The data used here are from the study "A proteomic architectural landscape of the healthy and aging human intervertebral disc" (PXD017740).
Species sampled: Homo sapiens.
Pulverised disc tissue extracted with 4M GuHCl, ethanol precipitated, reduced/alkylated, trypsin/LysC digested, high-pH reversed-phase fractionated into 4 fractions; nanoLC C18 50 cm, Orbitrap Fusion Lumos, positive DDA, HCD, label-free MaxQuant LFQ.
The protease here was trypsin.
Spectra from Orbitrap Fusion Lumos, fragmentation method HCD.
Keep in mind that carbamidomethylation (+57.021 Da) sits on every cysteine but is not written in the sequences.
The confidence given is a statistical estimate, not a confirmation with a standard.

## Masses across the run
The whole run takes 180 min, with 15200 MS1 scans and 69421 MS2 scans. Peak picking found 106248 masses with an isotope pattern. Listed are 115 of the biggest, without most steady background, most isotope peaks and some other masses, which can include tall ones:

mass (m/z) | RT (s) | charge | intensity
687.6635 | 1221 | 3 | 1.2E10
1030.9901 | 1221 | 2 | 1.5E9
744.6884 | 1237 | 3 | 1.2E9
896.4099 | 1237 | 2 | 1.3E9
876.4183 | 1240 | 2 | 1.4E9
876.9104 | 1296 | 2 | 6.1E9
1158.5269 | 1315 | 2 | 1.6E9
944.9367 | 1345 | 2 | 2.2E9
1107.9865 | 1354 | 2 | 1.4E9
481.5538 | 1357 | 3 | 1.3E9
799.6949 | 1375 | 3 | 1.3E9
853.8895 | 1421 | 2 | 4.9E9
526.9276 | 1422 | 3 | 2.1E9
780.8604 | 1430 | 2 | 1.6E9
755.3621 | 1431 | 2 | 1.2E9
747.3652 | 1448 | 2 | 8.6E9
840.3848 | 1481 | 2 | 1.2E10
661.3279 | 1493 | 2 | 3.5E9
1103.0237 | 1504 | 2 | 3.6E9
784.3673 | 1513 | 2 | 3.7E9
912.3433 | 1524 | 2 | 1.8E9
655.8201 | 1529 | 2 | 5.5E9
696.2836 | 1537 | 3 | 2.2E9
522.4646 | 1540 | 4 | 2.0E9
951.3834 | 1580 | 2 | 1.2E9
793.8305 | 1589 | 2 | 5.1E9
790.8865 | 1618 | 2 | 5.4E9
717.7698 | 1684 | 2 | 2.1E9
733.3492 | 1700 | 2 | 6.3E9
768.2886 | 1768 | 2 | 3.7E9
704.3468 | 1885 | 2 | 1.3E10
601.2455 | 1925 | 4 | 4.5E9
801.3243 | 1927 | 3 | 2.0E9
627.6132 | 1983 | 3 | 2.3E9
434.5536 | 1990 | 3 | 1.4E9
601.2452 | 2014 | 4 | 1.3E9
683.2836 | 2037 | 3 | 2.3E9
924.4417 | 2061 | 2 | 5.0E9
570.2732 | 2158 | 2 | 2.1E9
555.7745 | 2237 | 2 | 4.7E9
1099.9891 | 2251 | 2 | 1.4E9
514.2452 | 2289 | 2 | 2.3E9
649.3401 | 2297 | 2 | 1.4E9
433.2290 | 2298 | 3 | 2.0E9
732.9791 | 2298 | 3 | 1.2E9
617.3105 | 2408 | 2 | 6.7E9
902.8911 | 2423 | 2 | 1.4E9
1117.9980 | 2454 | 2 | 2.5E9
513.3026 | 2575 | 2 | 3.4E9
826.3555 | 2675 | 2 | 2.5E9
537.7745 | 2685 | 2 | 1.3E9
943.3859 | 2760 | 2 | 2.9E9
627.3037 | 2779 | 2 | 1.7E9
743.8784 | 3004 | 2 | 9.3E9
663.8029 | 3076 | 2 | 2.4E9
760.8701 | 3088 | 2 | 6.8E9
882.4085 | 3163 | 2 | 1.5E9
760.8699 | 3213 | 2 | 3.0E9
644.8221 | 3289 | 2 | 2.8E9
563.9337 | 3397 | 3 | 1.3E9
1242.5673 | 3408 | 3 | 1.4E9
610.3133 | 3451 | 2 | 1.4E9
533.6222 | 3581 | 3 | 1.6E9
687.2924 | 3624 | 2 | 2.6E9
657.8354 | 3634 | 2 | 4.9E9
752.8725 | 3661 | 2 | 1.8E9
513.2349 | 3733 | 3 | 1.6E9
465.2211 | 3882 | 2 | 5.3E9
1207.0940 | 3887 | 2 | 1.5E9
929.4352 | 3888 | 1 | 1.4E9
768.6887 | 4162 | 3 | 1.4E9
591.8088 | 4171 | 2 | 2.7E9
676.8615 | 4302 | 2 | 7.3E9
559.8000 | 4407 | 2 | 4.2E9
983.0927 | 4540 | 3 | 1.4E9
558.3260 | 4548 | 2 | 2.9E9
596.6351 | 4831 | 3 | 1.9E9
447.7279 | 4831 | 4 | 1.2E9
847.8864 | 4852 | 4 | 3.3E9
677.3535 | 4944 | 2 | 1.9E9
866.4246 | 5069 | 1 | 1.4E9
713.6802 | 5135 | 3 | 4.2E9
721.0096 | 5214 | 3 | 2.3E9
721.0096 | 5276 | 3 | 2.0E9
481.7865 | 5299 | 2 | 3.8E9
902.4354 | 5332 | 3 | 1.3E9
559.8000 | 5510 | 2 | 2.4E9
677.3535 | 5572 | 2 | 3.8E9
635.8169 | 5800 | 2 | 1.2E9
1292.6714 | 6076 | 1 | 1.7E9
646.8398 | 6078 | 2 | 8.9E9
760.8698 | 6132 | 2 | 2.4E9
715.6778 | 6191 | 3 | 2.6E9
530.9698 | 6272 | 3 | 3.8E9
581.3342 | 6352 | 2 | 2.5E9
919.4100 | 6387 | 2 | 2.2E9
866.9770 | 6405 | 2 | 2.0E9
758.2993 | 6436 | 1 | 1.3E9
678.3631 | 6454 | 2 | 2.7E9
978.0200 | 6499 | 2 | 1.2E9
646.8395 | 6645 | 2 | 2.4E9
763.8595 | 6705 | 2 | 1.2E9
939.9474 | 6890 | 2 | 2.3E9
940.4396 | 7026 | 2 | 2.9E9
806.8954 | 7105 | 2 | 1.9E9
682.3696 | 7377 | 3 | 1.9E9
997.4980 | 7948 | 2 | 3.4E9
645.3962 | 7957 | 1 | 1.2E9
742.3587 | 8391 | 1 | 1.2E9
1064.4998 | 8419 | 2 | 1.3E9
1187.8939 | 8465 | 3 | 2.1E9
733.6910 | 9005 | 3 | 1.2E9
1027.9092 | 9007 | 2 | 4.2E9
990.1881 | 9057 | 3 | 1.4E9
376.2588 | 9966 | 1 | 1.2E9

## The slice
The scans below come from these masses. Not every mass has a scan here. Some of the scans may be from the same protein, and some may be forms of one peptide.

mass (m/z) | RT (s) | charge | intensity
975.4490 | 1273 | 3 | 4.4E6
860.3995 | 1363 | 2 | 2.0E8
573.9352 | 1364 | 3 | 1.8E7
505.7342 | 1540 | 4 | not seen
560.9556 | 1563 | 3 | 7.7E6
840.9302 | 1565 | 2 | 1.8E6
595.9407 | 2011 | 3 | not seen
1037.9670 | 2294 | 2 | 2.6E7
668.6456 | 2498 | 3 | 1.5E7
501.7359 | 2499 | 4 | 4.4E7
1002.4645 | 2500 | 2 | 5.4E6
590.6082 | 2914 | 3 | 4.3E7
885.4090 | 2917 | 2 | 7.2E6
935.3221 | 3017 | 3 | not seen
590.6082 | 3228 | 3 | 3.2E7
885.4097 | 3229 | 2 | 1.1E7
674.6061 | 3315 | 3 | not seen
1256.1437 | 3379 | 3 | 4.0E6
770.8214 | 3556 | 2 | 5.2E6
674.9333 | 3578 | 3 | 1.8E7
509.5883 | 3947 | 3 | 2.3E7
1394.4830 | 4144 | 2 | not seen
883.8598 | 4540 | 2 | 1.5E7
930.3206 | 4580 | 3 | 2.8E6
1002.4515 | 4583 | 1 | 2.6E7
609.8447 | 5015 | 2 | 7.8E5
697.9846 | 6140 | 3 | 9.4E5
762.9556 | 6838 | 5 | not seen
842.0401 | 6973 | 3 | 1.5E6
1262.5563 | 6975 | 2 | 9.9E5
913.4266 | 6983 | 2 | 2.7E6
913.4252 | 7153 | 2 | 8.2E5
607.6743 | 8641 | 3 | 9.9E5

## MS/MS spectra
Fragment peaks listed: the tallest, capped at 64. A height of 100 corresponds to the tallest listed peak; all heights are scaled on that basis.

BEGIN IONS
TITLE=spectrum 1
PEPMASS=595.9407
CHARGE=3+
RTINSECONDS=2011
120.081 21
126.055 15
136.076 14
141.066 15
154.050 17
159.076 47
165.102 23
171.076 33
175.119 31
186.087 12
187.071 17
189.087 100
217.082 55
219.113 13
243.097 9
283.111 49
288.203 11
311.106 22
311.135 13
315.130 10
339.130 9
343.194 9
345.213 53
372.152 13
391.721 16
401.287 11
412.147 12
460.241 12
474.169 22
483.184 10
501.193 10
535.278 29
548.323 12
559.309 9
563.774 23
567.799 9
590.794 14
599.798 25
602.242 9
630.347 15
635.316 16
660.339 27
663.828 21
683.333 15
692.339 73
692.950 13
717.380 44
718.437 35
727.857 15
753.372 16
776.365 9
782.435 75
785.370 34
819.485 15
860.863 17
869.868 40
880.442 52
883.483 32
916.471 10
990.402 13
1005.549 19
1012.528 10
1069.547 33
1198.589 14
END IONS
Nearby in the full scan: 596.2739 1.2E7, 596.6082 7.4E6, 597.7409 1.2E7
Peaks accounted for:
y1 +R 175.119
y2 +L 288.203
y3 +L 401.287
y4 +M[+15.9949] 548.323
y5++ +H 343.194
y6 +P 782.435
y6++ 391.721
y7 +T 883.483
y8 +E 1012.528
y9 +G 1069.547
y9++ 535.278
y10 +E 1198.589
y10++ 599.798
y11++ +A 635.316
y12++ +G 663.828
y13++ +G 692.339
y14++ +A 727.857
y15++ +D 785.370
b2 +SE 217.082
y6-CH4SO 718.437
y7-CH4SO 819.485
y9-CH4SO 1005.549
y10-CH4SO++ 567.799
y10-H2O++ 590.794
y13-CH4SO++ 660.339
y13-H2O++ 683.333
y15-CH4SO++ 753.372
y15-H2O++ 776.365
a2 189.087
internal DA-CO 159.076
internal AGG 186.087
internal DA 187.071
internal GGAE 315.130
Peptide call: SEDAGGAEGETPHM[+15.9949]LLR - 0.99
From: Proteoglycan 4 (PRG4, Q92954)

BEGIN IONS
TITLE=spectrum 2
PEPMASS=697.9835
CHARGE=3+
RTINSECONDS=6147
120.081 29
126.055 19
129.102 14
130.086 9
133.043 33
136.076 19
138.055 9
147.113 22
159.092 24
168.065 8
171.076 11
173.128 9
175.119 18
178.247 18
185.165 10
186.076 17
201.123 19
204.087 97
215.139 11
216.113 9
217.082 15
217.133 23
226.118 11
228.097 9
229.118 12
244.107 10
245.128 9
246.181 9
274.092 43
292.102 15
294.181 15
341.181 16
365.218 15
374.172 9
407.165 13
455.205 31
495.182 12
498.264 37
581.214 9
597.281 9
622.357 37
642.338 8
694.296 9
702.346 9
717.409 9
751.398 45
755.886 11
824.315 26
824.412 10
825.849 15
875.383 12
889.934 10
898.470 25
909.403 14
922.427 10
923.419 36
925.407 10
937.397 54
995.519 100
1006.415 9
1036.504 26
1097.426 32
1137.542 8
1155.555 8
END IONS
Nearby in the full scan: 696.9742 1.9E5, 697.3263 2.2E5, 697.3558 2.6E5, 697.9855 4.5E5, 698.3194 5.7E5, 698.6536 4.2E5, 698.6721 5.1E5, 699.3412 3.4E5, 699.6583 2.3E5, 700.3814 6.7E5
Peaks accounted for:
y1 +K 147.113
y2 +F 294.181
y3 +A 365.218
y6 +GTV 622.357
y7 +Q[+0.9840] 751.398
y8 +F 898.470
y9 +P 995.519
y9++ 498.264
y10 +C 1155.555
b2 +GW 244.107
b7 824.315
b8 +I 937.397
b9 +C 1097.426
y1-H2O 129.102
y1-NH3 130.086
y10-H2O 1137.542
a2 216.113
a8 909.403
internal PFQ[+0.9840] 374.172
imm F 120.081
imm C(cam) 133.043
imm W 159.092
Peptide call: GWGPHCEICPFQ[+0.9840]GTVAFK - 0.99
From: Fibrillin-1 (FBN1, P35555)

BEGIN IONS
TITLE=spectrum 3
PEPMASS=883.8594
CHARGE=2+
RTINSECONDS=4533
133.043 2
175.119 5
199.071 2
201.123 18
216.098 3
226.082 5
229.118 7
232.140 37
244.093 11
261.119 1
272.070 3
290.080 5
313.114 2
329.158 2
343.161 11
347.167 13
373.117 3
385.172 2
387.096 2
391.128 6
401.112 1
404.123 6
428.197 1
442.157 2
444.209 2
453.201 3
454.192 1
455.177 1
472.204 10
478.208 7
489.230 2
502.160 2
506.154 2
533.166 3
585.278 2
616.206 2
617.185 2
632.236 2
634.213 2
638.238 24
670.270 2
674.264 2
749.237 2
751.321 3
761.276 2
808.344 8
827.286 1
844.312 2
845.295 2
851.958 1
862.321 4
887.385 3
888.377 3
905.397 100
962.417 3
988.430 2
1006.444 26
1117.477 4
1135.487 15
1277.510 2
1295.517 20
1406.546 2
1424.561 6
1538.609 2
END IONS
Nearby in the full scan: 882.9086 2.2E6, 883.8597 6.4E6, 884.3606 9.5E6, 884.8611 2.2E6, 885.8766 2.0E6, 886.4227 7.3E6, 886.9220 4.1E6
Peaks accounted for:
y1 +R 175.119
y2 +G 232.140
y3 +N[+0.9840] 347.167
y4 +M 478.208
y5 +C 638.238
y6 +I 751.321
y7 +G 808.344
y8 +P 905.397
y8++ 453.201
y9 +T 1006.444
y10 +E 1135.487
y11 +C 1295.517
y12 +E 1424.561
y13 +N 1538.609
b2 +DI 229.118
b3 +N 343.161
b4 +E 472.204
b5 +C 632.236
b6 +E 761.276
b7 +T 862.321
y3-H2O 329.158
y8-NH3 888.377
y9-H2O 988.430
y10-H2O 1117.477
y11-H2O 1277.510
y12-H2O 1406.546
b4-H2O 454.192
b4-NH3 455.177
b7-H2O 844.312
b7-NH3 845.295
a2 201.123
a4 444.209
internal NE-CO 216.098
internal NE-H2O 226.082
internal NE 244.093
internal EC-H2O 272.070
internal EC 290.080
internal CET-H2O 373.117
internal ETPG 385.172
internal CET 391.128
internal NEC 404.123
internal PGIC 428.197
internal NECE 533.166
internal PGICMN[+0.9840] 674.264
imm C(cam) 133.043
Peptide call: DINECETPGICMN[+0.9840]GR - 0.99
From: Fibrillin-1 (FBN1, P35555)

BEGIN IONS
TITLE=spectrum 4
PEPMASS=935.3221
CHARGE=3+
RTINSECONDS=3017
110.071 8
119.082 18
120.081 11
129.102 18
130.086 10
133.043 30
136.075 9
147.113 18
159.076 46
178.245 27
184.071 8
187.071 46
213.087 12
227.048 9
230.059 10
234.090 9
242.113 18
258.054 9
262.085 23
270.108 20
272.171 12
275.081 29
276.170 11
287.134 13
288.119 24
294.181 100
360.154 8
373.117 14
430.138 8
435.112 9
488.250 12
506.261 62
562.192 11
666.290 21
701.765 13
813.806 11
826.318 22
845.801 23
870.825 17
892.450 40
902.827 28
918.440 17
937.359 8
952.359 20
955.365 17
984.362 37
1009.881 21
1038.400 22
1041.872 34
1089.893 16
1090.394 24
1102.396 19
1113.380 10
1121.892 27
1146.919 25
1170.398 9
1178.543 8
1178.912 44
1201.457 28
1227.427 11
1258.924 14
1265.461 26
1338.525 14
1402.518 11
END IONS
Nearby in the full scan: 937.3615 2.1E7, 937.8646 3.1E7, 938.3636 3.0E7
Peaks accounted for:
y1 +K 147.113
y2 +F 294.181
y4 +PD 506.261
y5 +C 666.290
y6 +C 826.318
y7 +E 955.365
y8 +M[+15.9949] 1102.396
y9 +Y 1265.461
y10 +H 1402.518
y10++ 701.765
y12++ +CQ 845.801
y13++ +N 902.827
y14++ +Y 984.362
y15++ +D 1041.872
y16++ +C 1121.892
y17++ +N 1178.912
y18++ +C 1258.924
b2 +DA 187.071
b3 +T 288.119
b5 +CN 562.192
y1-H2O 129.102
y1-NH3 130.086
y2-H2O 276.170
y4-H2O 488.250
y7-H2O 937.359
y8-CH4SO 1038.400
y9-CH4SO 1201.457
y10-CH4SO 1338.525
y12-CH4SO++ 813.806
y13-CH4SO++ 870.825
y14-CH4SO++ 952.359
y15-CH4SO++ 1009.881
y16-CH4SO++ 1089.893
y16-NH3++ 1113.380
y17-CH4SO++ 1146.919
y17-NH3++ 1170.398
b3-H2O 270.108
b4-H2O 430.138
a2 159.076
internal PD 213.087
internal TC-CO 234.090
internal TC 262.085
internal CN 275.081
internal PDF 360.154
internal CPD 373.117
internal CNC 435.112
imm H 110.071
imm F 120.081
imm C(cam) 133.043
imm Y 136.075
y16-CH4SO++ M+1 1090.394
Peptide call: DATCNCDYNCQHYM[+15.9949]ECCPDFK - 0.99
From: Proteoglycan 4 (PRG4, Q92954)

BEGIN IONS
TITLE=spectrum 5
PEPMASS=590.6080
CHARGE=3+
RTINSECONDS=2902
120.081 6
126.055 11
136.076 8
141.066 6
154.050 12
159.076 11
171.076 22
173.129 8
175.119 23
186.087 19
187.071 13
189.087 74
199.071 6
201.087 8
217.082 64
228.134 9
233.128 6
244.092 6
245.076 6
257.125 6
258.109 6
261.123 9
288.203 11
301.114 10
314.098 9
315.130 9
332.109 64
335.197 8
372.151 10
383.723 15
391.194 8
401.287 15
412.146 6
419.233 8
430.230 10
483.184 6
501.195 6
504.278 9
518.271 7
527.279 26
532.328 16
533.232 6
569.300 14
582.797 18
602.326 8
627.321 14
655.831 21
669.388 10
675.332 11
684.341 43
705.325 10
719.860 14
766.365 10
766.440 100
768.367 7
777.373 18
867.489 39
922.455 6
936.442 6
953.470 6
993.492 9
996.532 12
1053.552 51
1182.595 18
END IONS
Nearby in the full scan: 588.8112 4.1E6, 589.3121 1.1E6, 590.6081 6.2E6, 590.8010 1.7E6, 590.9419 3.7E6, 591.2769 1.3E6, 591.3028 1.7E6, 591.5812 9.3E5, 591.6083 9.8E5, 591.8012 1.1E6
Against scan 1, the neutral mass is about 16.00 Da lighter. Shared peaks include scan 1's b2, y1, y2 and y3. Shifted by that mass, divided by the ion's charge: scan 1's y4 to 532.328, y5++ to 335.197, y6 to 766.440, y6++ to 383.723, y7 to 867.489.
Peaks accounted for:
y1 +R 175.119
y2 +L 288.203
y3 +L 401.287
y4 +M 532.328
y5 +H 669.388
y5++ 335.197
y6 +P 766.440
y6++ 383.723
y7 +T 867.489
y8 +E 996.532
y9 +G 1053.552
y9++ 527.279
y10 +E 1182.595
y11++ +A 627.321
y12++ +G 655.831
y13++ +G 684.341
y14++ +A 719.860
y15++ +D 777.373
b2 +SE 217.082
b3 +D 332.109
y9-H2O++ 518.271
y10-H2O++ 582.797
y13-H2O++ 675.332
y15-H2O++ 768.367
b2-H2O 199.071
b3-H2O 314.098
a2 189.087
internal DA-CO 159.076
internal AGG 186.087
internal DA 187.071
internal AE 201.087
internal DAG 244.092
internal ED 245.076
internal AGGA 257.125
internal GAE 258.109
internal DAGG 301.114
internal GGAE 315.130
Peptide call: SEDAGGAEGETPHMLLR - 0.99
From: Proteoglycan 4 (PRG4, Q92954)

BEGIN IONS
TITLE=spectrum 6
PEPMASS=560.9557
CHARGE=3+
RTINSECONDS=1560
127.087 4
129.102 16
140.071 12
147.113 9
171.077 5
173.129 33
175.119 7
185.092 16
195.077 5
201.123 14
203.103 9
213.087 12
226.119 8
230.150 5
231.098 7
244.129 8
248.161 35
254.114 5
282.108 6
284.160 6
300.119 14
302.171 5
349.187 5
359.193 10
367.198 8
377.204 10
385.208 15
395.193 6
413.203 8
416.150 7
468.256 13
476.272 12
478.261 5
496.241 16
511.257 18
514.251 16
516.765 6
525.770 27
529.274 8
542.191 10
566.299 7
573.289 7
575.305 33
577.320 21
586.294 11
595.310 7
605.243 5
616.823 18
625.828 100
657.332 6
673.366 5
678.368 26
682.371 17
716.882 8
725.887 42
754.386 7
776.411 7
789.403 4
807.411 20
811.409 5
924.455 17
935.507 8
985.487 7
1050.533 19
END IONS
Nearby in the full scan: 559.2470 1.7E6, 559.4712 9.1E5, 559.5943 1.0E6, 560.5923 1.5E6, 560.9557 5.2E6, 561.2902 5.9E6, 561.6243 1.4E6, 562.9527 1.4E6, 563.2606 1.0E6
Peaks accounted for:
y1 +K 147.113
y2 +T 248.161
y3 +E 377.204
y4 +V 476.272
y5 +T 577.320
y6 +T 678.368
y7 +E 807.411
y8 +K 935.507
y8++ 468.256
y9 +N[+0.9840] 1050.533
y9++ 525.770
y10++ +V 575.305
y11++ +T 625.828
y12++ +L 682.371
y13++ +S 725.887
y14++ +T 776.411
b2 +ET 231.098
y1-H2O 129.102
y2-H2O 230.150
y3-H2O 359.193
y7-H2O 789.403
y9-H2O++ 516.765
y10-H2O++ 566.299
y11-H2O++ 616.823
y12-H2O++ 673.366
y13-H2O++ 716.882
b2-H2O 213.087
b3-H2O 300.119
b4-H2O 413.203
b5-H2O 514.251
b9-H2O 985.487
a2 203.103
internal SL-CO 173.129
internal SL 201.123
internal N[+0.9840]K 244.129
internal TSL-H2O 284.160
internal TSL 302.171
Peptide call: ETSLTVN[+0.9840]KETTVETK - 0.99
From: Proteoglycan 4 (PRG4, Q92954)

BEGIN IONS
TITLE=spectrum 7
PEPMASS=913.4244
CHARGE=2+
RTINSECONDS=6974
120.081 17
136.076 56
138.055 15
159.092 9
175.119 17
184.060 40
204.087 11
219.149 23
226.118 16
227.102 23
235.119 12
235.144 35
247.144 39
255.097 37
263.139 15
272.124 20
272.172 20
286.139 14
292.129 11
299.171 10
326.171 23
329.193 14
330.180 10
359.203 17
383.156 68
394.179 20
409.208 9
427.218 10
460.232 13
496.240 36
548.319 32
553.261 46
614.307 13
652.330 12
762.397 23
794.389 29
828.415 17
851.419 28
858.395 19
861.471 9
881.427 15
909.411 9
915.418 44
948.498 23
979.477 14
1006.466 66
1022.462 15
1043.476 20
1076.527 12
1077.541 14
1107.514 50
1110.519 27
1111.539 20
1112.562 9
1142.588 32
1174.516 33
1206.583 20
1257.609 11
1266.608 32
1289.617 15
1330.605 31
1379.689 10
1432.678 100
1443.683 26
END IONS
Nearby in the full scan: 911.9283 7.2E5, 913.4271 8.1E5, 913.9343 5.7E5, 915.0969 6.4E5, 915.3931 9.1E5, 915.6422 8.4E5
Peaks accounted for:
y1 +R 175.119
y2 +P 272.172
y4 +YL 548.319
y6 +MD 794.389
y7 +D 909.411
y8 +P 1006.466
y9 +T 1107.514
y10 +V 1206.583
y12 +PE 1432.678
b2 +VF 247.144
b3 +M[+15.9949] 394.179
b3-CH4SO 330.180
a2 219.149
precursor-CH4SO++ 881.427
internal PEV 326.171
internal PEVT 427.218
imm F 120.081
imm Y 136.076
Peptide call: VFM[+15.9949]PEVTPDMDYLPR - 0.99
From: Proteoglycan 4 (PRG4, Q92954)

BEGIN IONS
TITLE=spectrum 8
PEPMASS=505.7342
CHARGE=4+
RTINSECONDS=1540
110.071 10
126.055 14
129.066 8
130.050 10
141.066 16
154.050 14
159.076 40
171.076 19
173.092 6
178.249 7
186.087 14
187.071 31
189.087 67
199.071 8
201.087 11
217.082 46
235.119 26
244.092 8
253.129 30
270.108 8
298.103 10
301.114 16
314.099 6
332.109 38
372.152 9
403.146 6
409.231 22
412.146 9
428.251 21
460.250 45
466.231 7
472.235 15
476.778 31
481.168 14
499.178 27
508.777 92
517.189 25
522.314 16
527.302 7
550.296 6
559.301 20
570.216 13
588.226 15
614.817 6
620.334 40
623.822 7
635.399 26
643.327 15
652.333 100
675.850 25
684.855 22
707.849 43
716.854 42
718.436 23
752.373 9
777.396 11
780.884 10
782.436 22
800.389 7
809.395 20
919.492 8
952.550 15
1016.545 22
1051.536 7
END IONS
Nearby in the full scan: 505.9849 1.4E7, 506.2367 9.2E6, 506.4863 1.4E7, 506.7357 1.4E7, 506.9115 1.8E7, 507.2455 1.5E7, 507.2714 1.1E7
Against scan 1, the neutral mass is about 234.11 Da heavier. Recurring here: scan 1's b2. Shifted by that mass, divided by the ion's charge: scan 1's y1 to 409.231 (y3 here), y2 to 522.314 (y4 here), y3 to 635.399 (y5 here), y4 to 782.436 (y6 here), y5++ to 460.250 (y7++ here).
Peaks accounted for:
y2 +PH 253.129
y3 +R 409.231
y4 +L 522.314
y5 +L 635.399
y6 +M[+15.9949] 782.436
y7 +H 919.492
y7++ 460.250
y8 +P 1016.545
y8++ 508.777
y9++ +T 559.301
y10++ +E 623.822
y11++ +G 652.333
y12++ +E 716.854
y13++ +A 752.373
y14++ +G 780.884
y15++ +G 809.395
b2 +SE 217.082
b3 +D 332.109
b4 +A 403.146
b6 +GG 517.189
b7 +A 588.226
y2-H2O 235.119
y6-CH4SO 718.436
y7-CH4SO++ 428.251
y8-CH4SO 952.550
y8-CH4SO++ 476.778
y9-CH4SO++ 527.302
y9-H2O++ 550.296
y10-H2O++ 614.817
y11-CH4SO++ 620.334
y11-H2O++ 643.327
y12-CH4SO++ 684.855
y12-H2O++ 707.849
y15-CH4SO++ 777.396
y15-H2O++ 800.389
b2-H2O 199.071
b3-H2O 314.099
b6-H2O 499.178
b7-H2O 570.216
a2 189.087
internal AG 129.066
internal DA-CO 159.076
internal AE-CO 173.092
internal AGG 186.087
internal DA 187.071
internal AE 201.087
internal DAG 244.092
internal DAGG 301.114
imm H 110.071
Peptide call: SEDAGGAEGETPHM[+15.9949]LLRPH - 0.98
From: Proteoglycan 4 (PRG4, Q92954)

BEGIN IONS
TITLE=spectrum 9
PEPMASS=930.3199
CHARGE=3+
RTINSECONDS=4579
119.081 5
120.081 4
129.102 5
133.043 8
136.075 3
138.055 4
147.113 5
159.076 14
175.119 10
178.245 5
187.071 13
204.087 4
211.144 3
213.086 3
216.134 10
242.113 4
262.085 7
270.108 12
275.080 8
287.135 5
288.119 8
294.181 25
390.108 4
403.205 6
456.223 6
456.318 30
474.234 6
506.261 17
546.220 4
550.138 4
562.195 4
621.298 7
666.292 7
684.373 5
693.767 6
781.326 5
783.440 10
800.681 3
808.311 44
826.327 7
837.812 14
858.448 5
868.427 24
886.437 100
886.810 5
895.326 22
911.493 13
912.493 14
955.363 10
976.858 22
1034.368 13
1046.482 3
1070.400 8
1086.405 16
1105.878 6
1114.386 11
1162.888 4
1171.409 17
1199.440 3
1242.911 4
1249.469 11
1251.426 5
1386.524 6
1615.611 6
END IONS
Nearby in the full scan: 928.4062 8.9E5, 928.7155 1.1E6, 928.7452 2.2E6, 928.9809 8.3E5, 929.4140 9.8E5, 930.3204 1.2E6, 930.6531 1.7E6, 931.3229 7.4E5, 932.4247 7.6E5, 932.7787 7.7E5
Compared with scan 4, this peptide measures about 15.01 Da lighter. The peaks in common include scan 4's b3, b5, y1, y2, y4, y5, y6 and y7. Moved by the same mass, divided by the ion's charge: that scan's y13++ to 895.326, y14++ to 976.858, y15++ to 1034.368, y16++ to 1114.386, y17++ to 1171.409.
Peaks accounted for:
y1 +K 147.113
y2 +F 294.181
y4 +PD 506.261
y5 +C 666.292
y6 +C 826.327
y7 +E 955.363
y8 +M 1086.405
y9 +Y 1249.469
y10 +H 1386.524
y10++ 693.767
y12++ +CQ 837.812
y13++ +N[+0.9840] 895.326
y14++ +Y 976.858
y15++ +D 1034.368
y16++ +C 1114.386
y17++ +N 1171.409
y18++ +C 1251.426
b2 +DA 187.071
b3 +T 288.119
b5 +CN 562.195
y1-H2O 129.102
y6-H2O 808.311
y13-NH3++ 886.810
y16-NH3++ 1105.878
y17-NH3++ 1162.888
y18-NH3++ 1242.911
b3-H2O 270.108
a2 159.076
internal PD 213.086
internal TC 262.085
internal CN 275.080
internal NCD 390.108
internal CNCD 550.138
imm F 120.081
imm C(cam) 133.043
imm Y 136.075
Peptide call: DATCNCDYN[+0.9840]CQHYMECCPDFK - 0.95
From: Proteoglycan 4 (PRG4, Q92954)

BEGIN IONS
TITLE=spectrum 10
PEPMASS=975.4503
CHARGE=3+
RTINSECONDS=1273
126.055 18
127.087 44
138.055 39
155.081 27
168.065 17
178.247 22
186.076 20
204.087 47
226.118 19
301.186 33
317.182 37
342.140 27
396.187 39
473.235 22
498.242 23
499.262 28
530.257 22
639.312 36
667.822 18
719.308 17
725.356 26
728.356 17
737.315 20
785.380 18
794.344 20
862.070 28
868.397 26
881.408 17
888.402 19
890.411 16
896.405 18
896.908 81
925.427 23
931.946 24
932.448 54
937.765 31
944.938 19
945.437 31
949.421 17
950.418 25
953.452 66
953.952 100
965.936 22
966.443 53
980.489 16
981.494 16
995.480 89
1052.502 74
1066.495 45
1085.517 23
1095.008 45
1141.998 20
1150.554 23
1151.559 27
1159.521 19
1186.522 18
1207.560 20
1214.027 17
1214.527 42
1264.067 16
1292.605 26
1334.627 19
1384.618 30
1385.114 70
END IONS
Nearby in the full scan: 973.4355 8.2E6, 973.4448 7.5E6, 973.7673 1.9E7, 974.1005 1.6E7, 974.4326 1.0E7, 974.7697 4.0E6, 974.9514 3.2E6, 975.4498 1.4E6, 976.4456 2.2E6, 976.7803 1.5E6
Peaks accounted for:
y5 473.235
y6 +G 530.257
y8 +PT 728.356
y9 +G 785.380
y11 +PP[+15.9949] 995.480
y11++ 498.242
y12 +G 1052.502
y14++ +PQ 639.312
y15 +G 1334.627
y15++ 667.822
y19++ 868.397
y20++ +K 932.448
b5 342.140
b9 737.315
b10 +G 794.344
y10-NH3 881.408
y24-H2O++ 1085.517
b9-H2O 719.308
internal P[+15.9949]GPQ 396.187
Peptide call: GGP[+15.9949]GGP[+15.9949]GPQGP[+15.9949]PGKNGETGPQGPP[+15.9949]GPTGPGGDK - 0.20; GGP[+15.9949]GGP[+15.9949]GPQGPP[+15.9949]GKNGETGPQGP[+15.9949]PGPTGPGGDK - 0.20
From: Collagen alpha-1(III) chain (COL3A1, P02461), if the peptide is right

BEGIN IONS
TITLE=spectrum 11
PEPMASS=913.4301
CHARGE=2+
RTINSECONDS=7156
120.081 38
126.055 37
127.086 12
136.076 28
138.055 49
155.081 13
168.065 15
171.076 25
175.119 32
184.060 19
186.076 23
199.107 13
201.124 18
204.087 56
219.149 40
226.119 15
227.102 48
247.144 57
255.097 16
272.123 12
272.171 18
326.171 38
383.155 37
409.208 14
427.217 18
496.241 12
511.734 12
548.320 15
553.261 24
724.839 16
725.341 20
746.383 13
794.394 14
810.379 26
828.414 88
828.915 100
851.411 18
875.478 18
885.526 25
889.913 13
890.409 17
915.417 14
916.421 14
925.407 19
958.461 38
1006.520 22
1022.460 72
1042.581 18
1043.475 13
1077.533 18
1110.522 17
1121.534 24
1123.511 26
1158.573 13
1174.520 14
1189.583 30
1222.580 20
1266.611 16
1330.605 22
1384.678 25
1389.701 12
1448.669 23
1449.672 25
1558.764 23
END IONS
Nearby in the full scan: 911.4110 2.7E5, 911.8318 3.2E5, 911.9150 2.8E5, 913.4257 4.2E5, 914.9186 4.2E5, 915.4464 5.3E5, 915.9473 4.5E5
Same precursor as scan 7, but 3 min later. A modification may sit on another residue here, which would move the fragments between the two sites. Shared peaks include that scan's b2, y1, y2 and y4.
Peaks accounted for:
y1 +R 175.119
y2 +P 272.171
y4 +YL 548.320
y6 +M[+15.9949]D 810.379
y7 +D 925.407
y8 +P 1022.460
y8++ 511.734
y9 +T 1123.511
y10 +V 1222.580
y12 +PE 1448.669
y12++ 724.839
b2 +VF 247.144
y6-CH4SO 746.383
y8-CH4SO 958.461
y10-CH4SO 1158.573
y12-CH4SO 1384.678
a2 219.149
internal PEV 326.171
internal PEVT 427.217
imm F 120.081
imm Y 136.076
y12++ M+1 725.341
y12 M+1 1449.672
Peptide call: VFMPEVTPDM[+15.9949]DYLPR - 0.98
From: Proteoglycan 4 (PRG4, Q92954)

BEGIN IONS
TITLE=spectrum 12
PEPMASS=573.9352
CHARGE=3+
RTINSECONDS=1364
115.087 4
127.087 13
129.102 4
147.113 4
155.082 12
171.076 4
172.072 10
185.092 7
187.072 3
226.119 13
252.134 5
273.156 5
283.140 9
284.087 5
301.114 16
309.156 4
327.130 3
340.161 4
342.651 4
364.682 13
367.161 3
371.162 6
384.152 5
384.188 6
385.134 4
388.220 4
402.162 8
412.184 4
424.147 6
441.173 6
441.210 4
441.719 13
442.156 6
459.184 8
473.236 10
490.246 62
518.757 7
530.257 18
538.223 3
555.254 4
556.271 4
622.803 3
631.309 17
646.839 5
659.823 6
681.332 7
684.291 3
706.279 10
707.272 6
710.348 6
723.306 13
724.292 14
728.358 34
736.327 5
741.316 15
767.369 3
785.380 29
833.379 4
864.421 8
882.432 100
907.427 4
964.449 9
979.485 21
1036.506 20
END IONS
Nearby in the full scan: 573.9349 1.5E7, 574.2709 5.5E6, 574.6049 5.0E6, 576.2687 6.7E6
Peaks accounted for:
y1 +K 147.113
y5 473.236
y6 +G 530.257
y7 +T 631.309
y8 +P 728.358
y8++ 364.682
y9 +G 785.380
y10 +P 882.432
y10++ 441.719
y11 +P 979.485
y11++ 490.246
y12 +G 1036.506
y12++ 518.757
y15++ +GPQ 659.823
y16++ +T 710.348
b2 +NG 172.072
b3 +E 301.114
b4 +T 402.162
b5 +G 459.184
b7 +PQ 684.291
b8 +G 741.316
y1-H2O 129.102
y9-H2O 767.369
y9-H2O++ 384.188
y10-H2O 864.421
y14-NH3++ 622.803
b3-NH3 284.087
b4-H2O 384.152
b4-NH3 385.134
b5-H2O 441.173
b5-NH3 442.156
b6-H2O 538.223
b8-H2O 723.306
b8-NH3 724.292
internal GP-CO 127.087
internal GP 155.082
internal GE 187.072
internal PQ 226.119
internal GPP 252.134
internal GPQ 283.140
internal GPPG 309.156
internal PGGD 327.130
internal GPQG 340.161
Peptide call: NGETGPQGPPGPTGPGGDK - 0.99
From: Collagen alpha-1(III) chain (COL3A1, P02461)

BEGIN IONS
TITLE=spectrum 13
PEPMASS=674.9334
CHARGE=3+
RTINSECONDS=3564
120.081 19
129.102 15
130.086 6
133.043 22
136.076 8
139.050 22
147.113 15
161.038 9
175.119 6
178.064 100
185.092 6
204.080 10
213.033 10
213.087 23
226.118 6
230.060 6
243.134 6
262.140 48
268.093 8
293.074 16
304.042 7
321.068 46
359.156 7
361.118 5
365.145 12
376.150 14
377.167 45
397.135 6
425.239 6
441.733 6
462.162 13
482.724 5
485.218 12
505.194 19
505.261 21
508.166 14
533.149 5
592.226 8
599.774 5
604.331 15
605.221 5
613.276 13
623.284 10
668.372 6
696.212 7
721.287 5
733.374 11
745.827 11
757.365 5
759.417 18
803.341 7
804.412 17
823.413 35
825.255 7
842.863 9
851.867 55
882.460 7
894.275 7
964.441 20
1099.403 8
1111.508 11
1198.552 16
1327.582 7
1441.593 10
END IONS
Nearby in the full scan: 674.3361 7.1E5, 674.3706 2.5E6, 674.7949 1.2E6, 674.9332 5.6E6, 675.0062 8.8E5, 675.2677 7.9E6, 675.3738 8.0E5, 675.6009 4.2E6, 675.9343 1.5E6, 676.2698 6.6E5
Peaks accounted for:
y1 +K 147.113
y2 +N[+0.9840] 262.140
y3 +D 377.167
y4 +K 505.261
y5 +V 604.331
y6 +E 733.374
y7 +A 804.412
y8 +C 964.441
y8++ 482.724
y9 +F 1111.508
y10++ +S 599.774
y11 +E 1327.582
y12++ +Y 745.827
y13++ +D 803.341
y14++ +P 851.867
b2 +CC 321.068
b4 +PD 533.149
b5 +Y 696.212
b6 +E 825.255
y1-H2O 129.102
y1-NH3 130.086
y3-H2O 359.156
y14-H2O++ 842.863
b7-H2O 894.275
a1 133.043
a2 293.074
internal PD-CO 185.092
internal PD 213.087
internal CAE 361.118
internal PDY 376.150
internal PDYE 505.194
internal PDYES 592.226
imm F 120.081
imm Y 136.076
Peptide call: CCPDYESFCAEVKDN[+0.9840]K - 0.99
From: a variant or close relative of Proteoglycan 4 (PRG4, Q92954)

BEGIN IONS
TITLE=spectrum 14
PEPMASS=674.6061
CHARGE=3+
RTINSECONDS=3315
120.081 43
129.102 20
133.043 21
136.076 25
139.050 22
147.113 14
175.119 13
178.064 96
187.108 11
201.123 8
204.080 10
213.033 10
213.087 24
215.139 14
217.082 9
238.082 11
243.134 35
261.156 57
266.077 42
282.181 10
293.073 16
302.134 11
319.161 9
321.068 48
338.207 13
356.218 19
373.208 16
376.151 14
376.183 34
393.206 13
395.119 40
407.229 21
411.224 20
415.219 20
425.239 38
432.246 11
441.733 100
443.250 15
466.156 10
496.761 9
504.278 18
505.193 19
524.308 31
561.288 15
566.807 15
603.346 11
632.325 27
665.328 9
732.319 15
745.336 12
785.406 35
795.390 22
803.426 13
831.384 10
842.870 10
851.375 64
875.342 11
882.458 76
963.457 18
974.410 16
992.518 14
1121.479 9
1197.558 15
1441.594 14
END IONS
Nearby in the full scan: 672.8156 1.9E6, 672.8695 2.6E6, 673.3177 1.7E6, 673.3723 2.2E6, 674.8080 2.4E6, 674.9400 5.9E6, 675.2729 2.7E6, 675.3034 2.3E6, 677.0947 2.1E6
Relative to scan 13, this peptide measures about 0.98 Da lighter. Recurring here: that scan's b2 and y1. Moved by the same mass: scan 13's y2 to 261.156, y3 to 376.183, y4 to 504.278, y5 to 603.346, y7 to 803.426.
Peaks accounted for:
y1 +K 147.113
y2 +N 261.156
y3 +D 376.183
y4 +K 504.278
y5 +V 603.346
y7 +AE 803.426
y8 +C 963.457
y10 +SF 1197.558
y12++ +YE 745.336
y14++ +PD 851.375
b2 +CC 321.068
y1-H2O 129.102
y14-NH3++ 842.870
a1 133.043
a2 293.073
internal PDY 376.151
internal PDYE 505.193
imm F 120.081
imm Y 136.076
Peptide call: CCPDYESFCAEVKDNK - 0.99
From: a variant or close relative of Proteoglycan 4 (PRG4, Q92954)

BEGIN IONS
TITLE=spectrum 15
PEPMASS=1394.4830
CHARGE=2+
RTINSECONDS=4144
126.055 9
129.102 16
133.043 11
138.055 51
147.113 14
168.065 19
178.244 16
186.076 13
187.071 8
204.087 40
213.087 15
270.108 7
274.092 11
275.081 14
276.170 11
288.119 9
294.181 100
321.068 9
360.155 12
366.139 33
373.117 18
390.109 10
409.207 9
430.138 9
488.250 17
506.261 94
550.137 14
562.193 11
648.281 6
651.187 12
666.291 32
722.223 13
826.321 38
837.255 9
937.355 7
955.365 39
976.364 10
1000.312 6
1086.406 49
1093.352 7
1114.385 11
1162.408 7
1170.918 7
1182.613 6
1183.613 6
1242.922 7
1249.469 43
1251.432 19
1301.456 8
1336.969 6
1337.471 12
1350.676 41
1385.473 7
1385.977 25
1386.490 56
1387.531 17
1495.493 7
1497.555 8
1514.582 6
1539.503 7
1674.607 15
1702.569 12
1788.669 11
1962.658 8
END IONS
Against scan 9, the neutral mass is about 0.99 Da lighter. The peaks in common include that scan's y1, y2, y4, y5, y6, y7, y8 and y9. Shifted by that mass, divided by the ion's charge: scan 9's y14++ to 976.364, y17++ to 1170.918.
Peaks accounted for:
y1 +K 147.113
y2 +F 294.181
y3 +D 409.207
y4 +P 506.261
y5 +C 666.291
y6 +C 826.321
y7 +E 955.365
y8 +M 1086.406
y9 +Y 1249.469
y11 +QH 1514.582
y12 +C 1674.607
y13 +N 1788.669
y14++ +Y 976.364
y17++ +NCD 1170.918
y19++ +TC 1301.456
y20++ +A 1336.969
b2 +DA 187.071
b3 +T 288.119
b5 +CN 562.193
b6 +C 722.223
b7 +D 837.255
b8 +Y 1000.312
b12 1539.503
b13 +Y 1702.569
b15 +ME 1962.658
y1-H2O 129.102
y2-H2O 276.170
y4-H2O 488.250
y5-H2O 648.281
y7-H2O 937.355
y11-NH3 1497.555
y17-NH3++ 1162.408
b3-H2O 270.108
b4-H2O 430.138
precursor-H2O++ 1385.473
precursor-NH3++ 1385.977
internal PD 213.087
internal CN 275.081
internal CC 321.068
internal PDF 360.155
internal CPD 373.117
internal NCD 390.109
internal CNCD 550.137
imm C(cam) 133.043
y20++ M+1 1337.471
precursor-NH3++ M+1 1386.490
Peptide call: DATCNCDYNCQHYMECCPDFK - 0.99
From: Proteoglycan 4 (PRG4, Q92954)

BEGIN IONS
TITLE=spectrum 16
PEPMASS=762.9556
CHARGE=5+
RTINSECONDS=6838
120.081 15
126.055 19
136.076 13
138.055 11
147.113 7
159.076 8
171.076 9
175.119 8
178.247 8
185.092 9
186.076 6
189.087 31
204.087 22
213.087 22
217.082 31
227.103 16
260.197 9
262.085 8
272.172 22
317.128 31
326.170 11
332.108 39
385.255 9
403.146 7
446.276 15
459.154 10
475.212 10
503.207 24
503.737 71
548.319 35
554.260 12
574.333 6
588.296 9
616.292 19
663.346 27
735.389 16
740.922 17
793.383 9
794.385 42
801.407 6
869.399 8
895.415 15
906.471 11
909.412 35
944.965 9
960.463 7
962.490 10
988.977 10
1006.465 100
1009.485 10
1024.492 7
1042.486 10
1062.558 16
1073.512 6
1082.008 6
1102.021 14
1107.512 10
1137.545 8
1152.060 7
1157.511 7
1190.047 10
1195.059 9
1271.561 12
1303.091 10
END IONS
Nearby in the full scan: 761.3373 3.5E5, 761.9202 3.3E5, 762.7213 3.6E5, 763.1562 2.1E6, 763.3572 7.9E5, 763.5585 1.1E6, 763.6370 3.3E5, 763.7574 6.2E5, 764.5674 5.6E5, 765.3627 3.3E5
Against scan 8, this peptide measures about 1790.83 Da heavier. The peaks in common include that scan's b2, b3 and b4.
Peaks accounted for:
y1 +R 175.119
y2 +P 272.172
y3 +L 385.255
y4 +Y 548.319
y5 +D 663.346
y6 +M 794.385
y7 +D 909.412
y8 +P 1006.465
y8++ 503.737
y9 +T 1107.512
y9++ 554.260
b2 +SE 217.082
b3 +D 332.108
b4 +A 403.146
b22++ 1190.047
b24++ +PE 1303.091
a2 189.087
internal PD-CO 185.092
internal PD 213.087
internal PE 227.103
internal PEV 326.170
internal PDMD 459.154
imm F 120.081
imm Y 136.076
Peptide call: SEDAGGAEGETPHMLLRPHVFM[+15.9949]PEVTPDMDYLPR - 0.55; SEDAGGAEGETPHM[+15.9949]LLRPHVFMPEVTPDMDYLPR - 0.35
From: Proteoglycan 4 (PRG4, Q92954)
Probably mixed in: VGVNDFCPMGFGVK [z=2] - y1 147.113, y7 735.389, y8 895.415, y9 1042.486, y10 1157.511, y11 1271.561

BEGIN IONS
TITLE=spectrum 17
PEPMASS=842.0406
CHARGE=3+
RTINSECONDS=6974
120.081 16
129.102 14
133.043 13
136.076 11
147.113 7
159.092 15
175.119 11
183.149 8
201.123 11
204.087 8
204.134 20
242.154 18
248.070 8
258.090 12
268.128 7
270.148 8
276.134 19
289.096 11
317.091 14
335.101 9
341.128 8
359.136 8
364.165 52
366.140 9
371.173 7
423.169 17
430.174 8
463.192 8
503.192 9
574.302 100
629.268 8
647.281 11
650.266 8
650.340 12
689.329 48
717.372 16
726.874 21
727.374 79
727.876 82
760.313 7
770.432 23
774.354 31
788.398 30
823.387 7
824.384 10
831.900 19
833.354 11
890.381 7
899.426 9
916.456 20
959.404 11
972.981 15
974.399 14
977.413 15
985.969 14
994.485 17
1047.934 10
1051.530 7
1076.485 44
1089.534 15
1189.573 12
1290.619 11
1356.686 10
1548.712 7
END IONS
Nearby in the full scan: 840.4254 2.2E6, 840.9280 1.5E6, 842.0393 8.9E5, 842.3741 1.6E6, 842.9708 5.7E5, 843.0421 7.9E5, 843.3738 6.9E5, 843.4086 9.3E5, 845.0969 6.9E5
Peaks accounted for:
y1 +K 147.113
y2 +G 204.134
y3 +C 364.165
y5 +PI 574.302
y6 +D 689.329
y7 +V 788.398
y8 +Q 916.456
y9 +C 1076.485
y10 +L 1189.573
y11 +T 1290.619
y13++ +PC 774.354
b2 +CS 248.070
b3 +S 335.101
b7 647.281
b8 +W 833.354
b9 +G 890.381
b10 +S 977.413
y1-H2O 129.102
y8-NH3 899.426
b3-H2O 317.091
b4-H2O 430.174
b7-H2O 629.268
b10-H2O 959.404
a1 133.043
internal SL 201.123
internal PC 258.090
internal CQ 289.096
internal PCT-H2O 341.128
internal PCT 359.136
internal PIC 371.173
internal CQVD 503.192
internal PCTLCQ 760.313
imm W 159.092
Peptide call: CSSLGAAWGSPCTLCQVDPICGK - 0.99
From: Fibrillin-1 (FBN1, P35555)

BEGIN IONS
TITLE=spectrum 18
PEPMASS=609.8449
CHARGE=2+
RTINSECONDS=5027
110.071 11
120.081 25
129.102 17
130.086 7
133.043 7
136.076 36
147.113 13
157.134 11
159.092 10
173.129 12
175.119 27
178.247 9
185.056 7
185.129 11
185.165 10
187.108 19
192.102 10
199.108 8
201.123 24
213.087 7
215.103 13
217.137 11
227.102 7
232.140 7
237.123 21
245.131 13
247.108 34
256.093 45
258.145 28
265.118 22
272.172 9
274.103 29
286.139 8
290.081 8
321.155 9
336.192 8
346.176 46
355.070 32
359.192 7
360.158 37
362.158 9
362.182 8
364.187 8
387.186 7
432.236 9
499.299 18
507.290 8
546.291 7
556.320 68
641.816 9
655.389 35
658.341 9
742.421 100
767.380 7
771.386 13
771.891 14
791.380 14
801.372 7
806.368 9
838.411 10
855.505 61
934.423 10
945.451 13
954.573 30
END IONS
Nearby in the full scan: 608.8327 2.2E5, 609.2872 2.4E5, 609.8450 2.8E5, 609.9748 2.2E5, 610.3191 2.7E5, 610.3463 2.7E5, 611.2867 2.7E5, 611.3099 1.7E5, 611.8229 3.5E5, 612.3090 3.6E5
Peaks accounted for:
y1 +R 175.119
y5 499.299
y6 +G 556.320
y7 +V 655.389
y8 +S 742.421
y9 +L 855.505
y10 +V 954.573
b2 +YT 265.118
b3 +V 364.187
b2-H2O 247.108
b3-H2O 346.176
b5-H2O 546.291
a2 237.123
a3 336.192
internal TV-CO 173.129
internal SV 187.108
internal TV 201.123
imm Y 136.076
Peptide call: YTVLSVGPGGLR - 0.99
From: Lymphocyte activation gene 3 protein (LAG3, P18627)

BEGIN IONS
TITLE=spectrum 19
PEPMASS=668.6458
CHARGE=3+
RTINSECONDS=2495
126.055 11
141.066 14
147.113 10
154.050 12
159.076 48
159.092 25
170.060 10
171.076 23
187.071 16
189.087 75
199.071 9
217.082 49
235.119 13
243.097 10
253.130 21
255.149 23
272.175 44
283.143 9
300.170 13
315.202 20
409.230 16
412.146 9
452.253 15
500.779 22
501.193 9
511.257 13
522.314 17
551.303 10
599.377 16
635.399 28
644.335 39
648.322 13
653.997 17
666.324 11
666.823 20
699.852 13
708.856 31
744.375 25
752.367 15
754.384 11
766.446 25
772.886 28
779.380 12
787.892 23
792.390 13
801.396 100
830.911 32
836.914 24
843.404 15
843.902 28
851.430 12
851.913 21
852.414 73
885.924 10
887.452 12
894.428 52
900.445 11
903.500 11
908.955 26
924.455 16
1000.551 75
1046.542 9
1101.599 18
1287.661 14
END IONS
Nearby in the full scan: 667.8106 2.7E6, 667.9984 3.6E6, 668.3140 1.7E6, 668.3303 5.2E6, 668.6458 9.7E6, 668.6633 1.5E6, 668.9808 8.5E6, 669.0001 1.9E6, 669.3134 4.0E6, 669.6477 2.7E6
Compared with scan 8, the neutral mass is about 15.99 Da lighter. Recurring here: scan 8's b2, y2, y3, y4 and y5. Moved by the same mass, divided by the ion's charge: scan 8's y6 to 766.446, y7 to 903.500, y7++ to 452.253, y8 to 1000.551, y8++ to 500.779.
Peaks accounted for:
y2 +PH 253.130
y3 +R 409.230
y4 +L 522.314
y5 +L 635.399
y6 +M 766.446
y7 +H 903.500
y7++ 452.253
y8 +P 1000.551
y8++ 500.779
y9 +T 1101.599
y9++ 551.303
y11 +GE 1287.661
y11++ 644.335
y12++ +E 708.856
y13++ +A 744.375
y14++ +G 772.886
y15++ +G 801.396
y16++ +A 836.914
y17++ +D 894.428
b2 +SE 217.082
y2-H2O 235.119
y12-H2O++ 699.852
y15-H2O++ 792.390
b2-H2O 199.071
a2 189.087
internal DA-CO 159.076
internal DA 187.071
Peptide call: SEDAGGAEGETPHMLLRPH - 0.99
From: Proteoglycan 4 (PRG4, Q92954)

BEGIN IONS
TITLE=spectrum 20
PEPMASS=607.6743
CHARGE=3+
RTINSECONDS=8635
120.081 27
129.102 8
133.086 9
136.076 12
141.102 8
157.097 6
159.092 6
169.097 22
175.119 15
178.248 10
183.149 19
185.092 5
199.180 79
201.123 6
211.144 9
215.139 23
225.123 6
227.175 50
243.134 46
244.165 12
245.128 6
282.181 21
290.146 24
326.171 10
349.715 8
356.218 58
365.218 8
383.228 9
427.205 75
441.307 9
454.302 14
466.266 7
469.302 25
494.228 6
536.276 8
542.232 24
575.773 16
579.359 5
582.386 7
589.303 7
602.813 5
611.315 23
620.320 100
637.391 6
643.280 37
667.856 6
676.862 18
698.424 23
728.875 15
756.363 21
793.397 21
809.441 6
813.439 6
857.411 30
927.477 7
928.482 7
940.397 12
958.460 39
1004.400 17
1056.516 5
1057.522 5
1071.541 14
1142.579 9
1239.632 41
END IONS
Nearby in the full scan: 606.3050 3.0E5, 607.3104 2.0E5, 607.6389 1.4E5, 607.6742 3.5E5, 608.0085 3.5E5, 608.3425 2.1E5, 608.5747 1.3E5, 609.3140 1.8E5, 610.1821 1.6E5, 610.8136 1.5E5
Peaks accounted for:
y1 +R 175.119
y2 +N[+0.9840] 290.146
y3 +H 427.205
y4 +N[+0.9840] 542.232
y5 +T 643.280
y6 +L 756.363
y7 +T 857.411
y8 +T 958.460
y9 +L 1071.541
y9++ 536.276
y10 +A 1142.579
y11 +P 1239.632
y11++ 620.320
y12++ +L 676.862
b2 +IL 227.175
b3 +E 356.218
b4 +L 469.302
b5 +L 582.386
y11-H2O++ 611.315
y12-H2O++ 667.856
a2 199.180
a4 441.307
internal PA-CO 141.102
internal PA 169.097
internal LP-CO 183.149
internal LP 211.144
internal LT 215.139
internal LE-H2O 225.123
internal LE 243.134
internal LPA 282.181
internal PALT 383.228
Peptide call: ILELLPALTTLTN[+0.9840]HN[+0.9840]R - 0.99
From: Fibrillin-1 (FBN1, P35555)

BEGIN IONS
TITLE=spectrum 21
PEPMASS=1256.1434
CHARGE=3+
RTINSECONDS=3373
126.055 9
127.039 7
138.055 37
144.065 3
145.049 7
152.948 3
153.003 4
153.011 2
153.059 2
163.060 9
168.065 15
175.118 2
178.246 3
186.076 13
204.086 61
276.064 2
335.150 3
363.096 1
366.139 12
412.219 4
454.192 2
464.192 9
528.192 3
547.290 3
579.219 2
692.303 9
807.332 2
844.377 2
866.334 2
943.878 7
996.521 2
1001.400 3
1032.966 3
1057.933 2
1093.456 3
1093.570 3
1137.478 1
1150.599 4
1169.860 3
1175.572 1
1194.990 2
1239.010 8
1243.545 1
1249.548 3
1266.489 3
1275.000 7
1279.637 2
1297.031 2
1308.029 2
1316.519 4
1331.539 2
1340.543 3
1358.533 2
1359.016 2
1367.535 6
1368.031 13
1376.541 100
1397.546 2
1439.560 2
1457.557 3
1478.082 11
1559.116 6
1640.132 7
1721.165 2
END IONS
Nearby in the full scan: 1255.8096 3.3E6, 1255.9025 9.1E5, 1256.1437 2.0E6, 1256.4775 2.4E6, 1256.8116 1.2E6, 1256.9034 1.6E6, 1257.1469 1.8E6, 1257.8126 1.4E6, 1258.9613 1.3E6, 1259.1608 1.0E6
Peaks accounted for:
y1 +R 175.118
y2 +C 335.150
y3 +E 464.192
y4 +D 579.219
y5 +I 692.303
y6 +D 807.332
y19++ 1137.478
y20++ +D 1194.990
b2 +CD 276.064
b3 +S 363.096
b8 866.334
oxonium HexNAc fragment 138.055
oxonium HexNAc fragment 144.065
oxonium HexNAc-2H2O 168.065
oxonium HexNAc-H2O 186.076
oxonium HexNAc 204.086
oxonium HexHexNAc 366.139
oxonium Hex2HexNAc 528.192
Y0++ 1275.000
Y1++ 1376.541
Y2++ 1478.082
Y3++ 1559.116
Y4++ 1640.132
Y5++ 1721.165
Peptide call: CDSGFALDSEERN[+1216.4229]CTDIDECR with an M+1 precursor - 0.90
From: Fibrillin-1 (FBN1, P35555)

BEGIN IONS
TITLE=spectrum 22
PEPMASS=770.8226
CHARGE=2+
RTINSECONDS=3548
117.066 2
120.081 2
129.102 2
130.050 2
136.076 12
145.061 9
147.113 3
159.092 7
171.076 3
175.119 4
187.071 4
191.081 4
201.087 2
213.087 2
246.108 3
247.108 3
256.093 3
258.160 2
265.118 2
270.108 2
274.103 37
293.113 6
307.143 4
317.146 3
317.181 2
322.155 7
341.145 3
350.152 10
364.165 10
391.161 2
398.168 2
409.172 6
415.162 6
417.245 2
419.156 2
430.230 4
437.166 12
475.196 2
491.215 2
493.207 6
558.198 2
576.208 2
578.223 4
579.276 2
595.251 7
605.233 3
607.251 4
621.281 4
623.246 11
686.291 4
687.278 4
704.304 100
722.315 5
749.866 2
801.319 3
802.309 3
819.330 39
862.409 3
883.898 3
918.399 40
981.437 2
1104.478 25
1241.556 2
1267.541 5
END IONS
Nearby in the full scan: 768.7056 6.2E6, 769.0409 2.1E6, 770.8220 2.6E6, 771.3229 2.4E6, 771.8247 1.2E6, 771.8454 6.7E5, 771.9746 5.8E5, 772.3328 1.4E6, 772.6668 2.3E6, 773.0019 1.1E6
Peaks accounted for:
y1 +K 147.113
y2 +C 307.143
y3 +G 364.165
y4 +Q[+0.9840] 493.207
y5 +N 607.251
y6 +P 704.304
y7 +D 819.330
y8 +V 918.399
y9 +W 1104.478
y10 +Y 1267.541
b2 +SG 145.061
b3 +E 274.103
b4 +Y 437.166
b5 +W 623.246
b6 +V 722.315
y1-H2O 129.102
y4-H2O 475.196
y6-NH3 687.278
y7-H2O 801.319
y7-NH3 802.309
b3-H2O 256.093
b4-H2O 419.156
b5-H2O 605.233
a2 117.066
a3 246.108
a4 409.172
a5 595.251
internal GE 187.071
internal DP 213.087
internal EY-CO 265.118
internal EY 293.113
internal YW-CO 322.155
internal PNQ[+0.9840] 341.145
internal YW 350.152
internal PNQ[+0.9840]G 398.168
internal PNQ[+0.9840]GC 558.198
imm Y 136.076
imm W 159.092
Peptide call: SGEYWVDPNQ[+0.9840]GCK - 0.95
From: Collagen alpha-1(III) chain (COL3A1, P02461)

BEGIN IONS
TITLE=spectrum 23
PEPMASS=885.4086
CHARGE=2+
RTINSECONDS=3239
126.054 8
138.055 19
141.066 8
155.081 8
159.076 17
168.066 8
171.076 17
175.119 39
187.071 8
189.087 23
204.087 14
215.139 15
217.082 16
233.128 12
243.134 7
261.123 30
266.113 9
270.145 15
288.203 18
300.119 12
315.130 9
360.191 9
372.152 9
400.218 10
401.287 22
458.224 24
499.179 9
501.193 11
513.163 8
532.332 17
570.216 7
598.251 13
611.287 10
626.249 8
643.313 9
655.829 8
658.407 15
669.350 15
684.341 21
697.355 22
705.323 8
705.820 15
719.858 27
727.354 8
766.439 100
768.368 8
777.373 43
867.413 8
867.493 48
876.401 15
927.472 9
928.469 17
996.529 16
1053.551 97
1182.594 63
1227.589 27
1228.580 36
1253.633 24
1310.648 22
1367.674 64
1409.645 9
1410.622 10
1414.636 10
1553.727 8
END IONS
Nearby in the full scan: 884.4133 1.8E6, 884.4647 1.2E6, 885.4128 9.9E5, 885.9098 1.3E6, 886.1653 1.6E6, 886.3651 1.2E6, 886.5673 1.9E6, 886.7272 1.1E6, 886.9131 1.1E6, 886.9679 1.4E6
The same neutral mass as scan 5, in a different charge state, but 6 min later. Shared peaks include scan 5's y7, y8, y9, y10, y12++, y13++, y14++ and y15++.
Peaks accounted for:
y1 +R 175.119
y2 +L 288.203
y3 +L 401.287
y4 +M 532.332
y6 +PH 766.439
y7 +T 867.493
y8 +E 996.529
y9 +G 1053.551
y10 +E 1182.594
y11 +A 1253.633
y12 +G 1310.648
y12++ 655.829
y13 +G 1367.674
y13++ 684.341
y14++ +A 719.858
y15 +D 1553.727
y15++ 777.373
b2 +SE 217.082
y15-H2O++ 768.368
b6-H2O 499.179
b7-H2O 570.216
a2 189.087
precursor-H2O++ 876.401
internal DA-CO 159.076
internal DA 187.071
internal GGAE 315.130
Peptide call: SEDAGGAEGETPHMLLR - 0.99
From: Proteoglycan 4 (PRG4, Q92954)

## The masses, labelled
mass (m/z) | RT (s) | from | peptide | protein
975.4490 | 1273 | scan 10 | GGP[+15.9949]GGP[+15.9949]GPQGP[+15.9949]PGKNGETGPQGPP[+15.9949]GPTGPGGDK (only a guess) | COL3A1, if the peptide is right
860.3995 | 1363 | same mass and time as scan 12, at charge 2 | NGETGPQGPPGPTGPGGDK | COL3A1
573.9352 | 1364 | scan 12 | NGETGPQGPPGPTGPGGDK | COL3A1
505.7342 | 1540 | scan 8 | SEDAGGAEGETPHM[+15.9949]LLRPH | PRG4
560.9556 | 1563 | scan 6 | ETSLTVN[+0.9840]KETTVETK | PRG4
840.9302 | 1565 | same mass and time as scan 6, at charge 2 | ETSLTVN[+0.9840]KETTVETK | PRG4
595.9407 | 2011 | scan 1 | SEDAGGAEGETPHM[+15.9949]LLR | PRG4
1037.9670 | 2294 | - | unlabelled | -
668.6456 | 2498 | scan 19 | SEDAGGAEGETPHMLLRPH | PRG4
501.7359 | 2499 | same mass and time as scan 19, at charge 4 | SEDAGGAEGETPHMLLRPH | PRG4
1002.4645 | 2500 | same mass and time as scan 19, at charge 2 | SEDAGGAEGETPHMLLRPH | PRG4
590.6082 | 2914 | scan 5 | SEDAGGAEGETPHMLLR | PRG4
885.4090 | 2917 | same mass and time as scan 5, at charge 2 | SEDAGGAEGETPHMLLR | PRG4
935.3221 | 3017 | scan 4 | DATCNCDYNCQHYM[+15.9949]ECCPDFK | PRG4
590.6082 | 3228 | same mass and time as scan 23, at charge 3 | SEDAGGAEGETPHMLLR | PRG4
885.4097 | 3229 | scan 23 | SEDAGGAEGETPHMLLR | PRG4
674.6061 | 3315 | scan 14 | CCPDYESFCAEVKDNK | a variant or close relative of PRG4
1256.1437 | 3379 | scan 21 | CDSGFALDSEERN[+1216.4229]CTDIDECR with an M+1 precursor | FBN1
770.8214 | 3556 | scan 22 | SGEYWVDPNQ[+0.9840]GCK | COL3A1
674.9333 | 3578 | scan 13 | CCPDYESFCAEVKDN[+0.9840]K | a variant or close relative of PRG4
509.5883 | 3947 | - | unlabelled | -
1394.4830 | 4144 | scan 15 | DATCNCDYNCQHYMECCPDFK | PRG4
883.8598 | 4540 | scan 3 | DINECETPGICMN[+0.9840]GR | FBN1
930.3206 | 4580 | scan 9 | DATCNCDYN[+0.9840]CQHYMECCPDFK | PRG4
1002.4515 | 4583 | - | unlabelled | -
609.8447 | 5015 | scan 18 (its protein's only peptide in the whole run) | YTVLSVGPGGLR | LAG3 (rests on one peptide)
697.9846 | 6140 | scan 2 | GWGPHCEICPFQ[+0.9840]GTVAFK | FBN1
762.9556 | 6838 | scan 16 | SEDAGGAEGETPHMLLRPHVFM[+15.9949]PEVTPDMDYLPR (site uncertain) | PRG4
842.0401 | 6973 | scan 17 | CSSLGAAWGSPCTLCQVDPICGK | FBN1
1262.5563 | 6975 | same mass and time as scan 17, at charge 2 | CSSLGAAWGSPCTLCQVDPICGK | FBN1
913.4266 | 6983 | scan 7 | VFM[+15.9949]PEVTPDMDYLPR | PRG4
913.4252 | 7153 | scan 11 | VFMPEVTPDM[+15.9949]DYLPR | PRG4
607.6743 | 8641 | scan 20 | ILELLPALTTLTN[+0.9840]HN[+0.9840]R | FBN1

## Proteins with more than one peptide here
- Scans 1, 4, 5, 6, 7, 8, 9, 11, 13, 14, 15, 16, 19 and 23: 7 peptides of Proteoglycan 4 (PRG4, Q92954) or of its close relatives.
- Scans 2, 3, 17, 20 and 21: 5 peptides of Fibrillin-1 (FBN1, P35555). These scans cover residues 613-627, 876-898, 1055-1075, 2370-2387 and 2777-2792 of its 2871 residues.
- Scans 12 and 22: 2 peptides of Collagen alpha-1(III) chain (COL3A1, P02461). These scans cover residues 611-629 and 1274-1286 of its 1466 residues. Scan 10 may belong here too.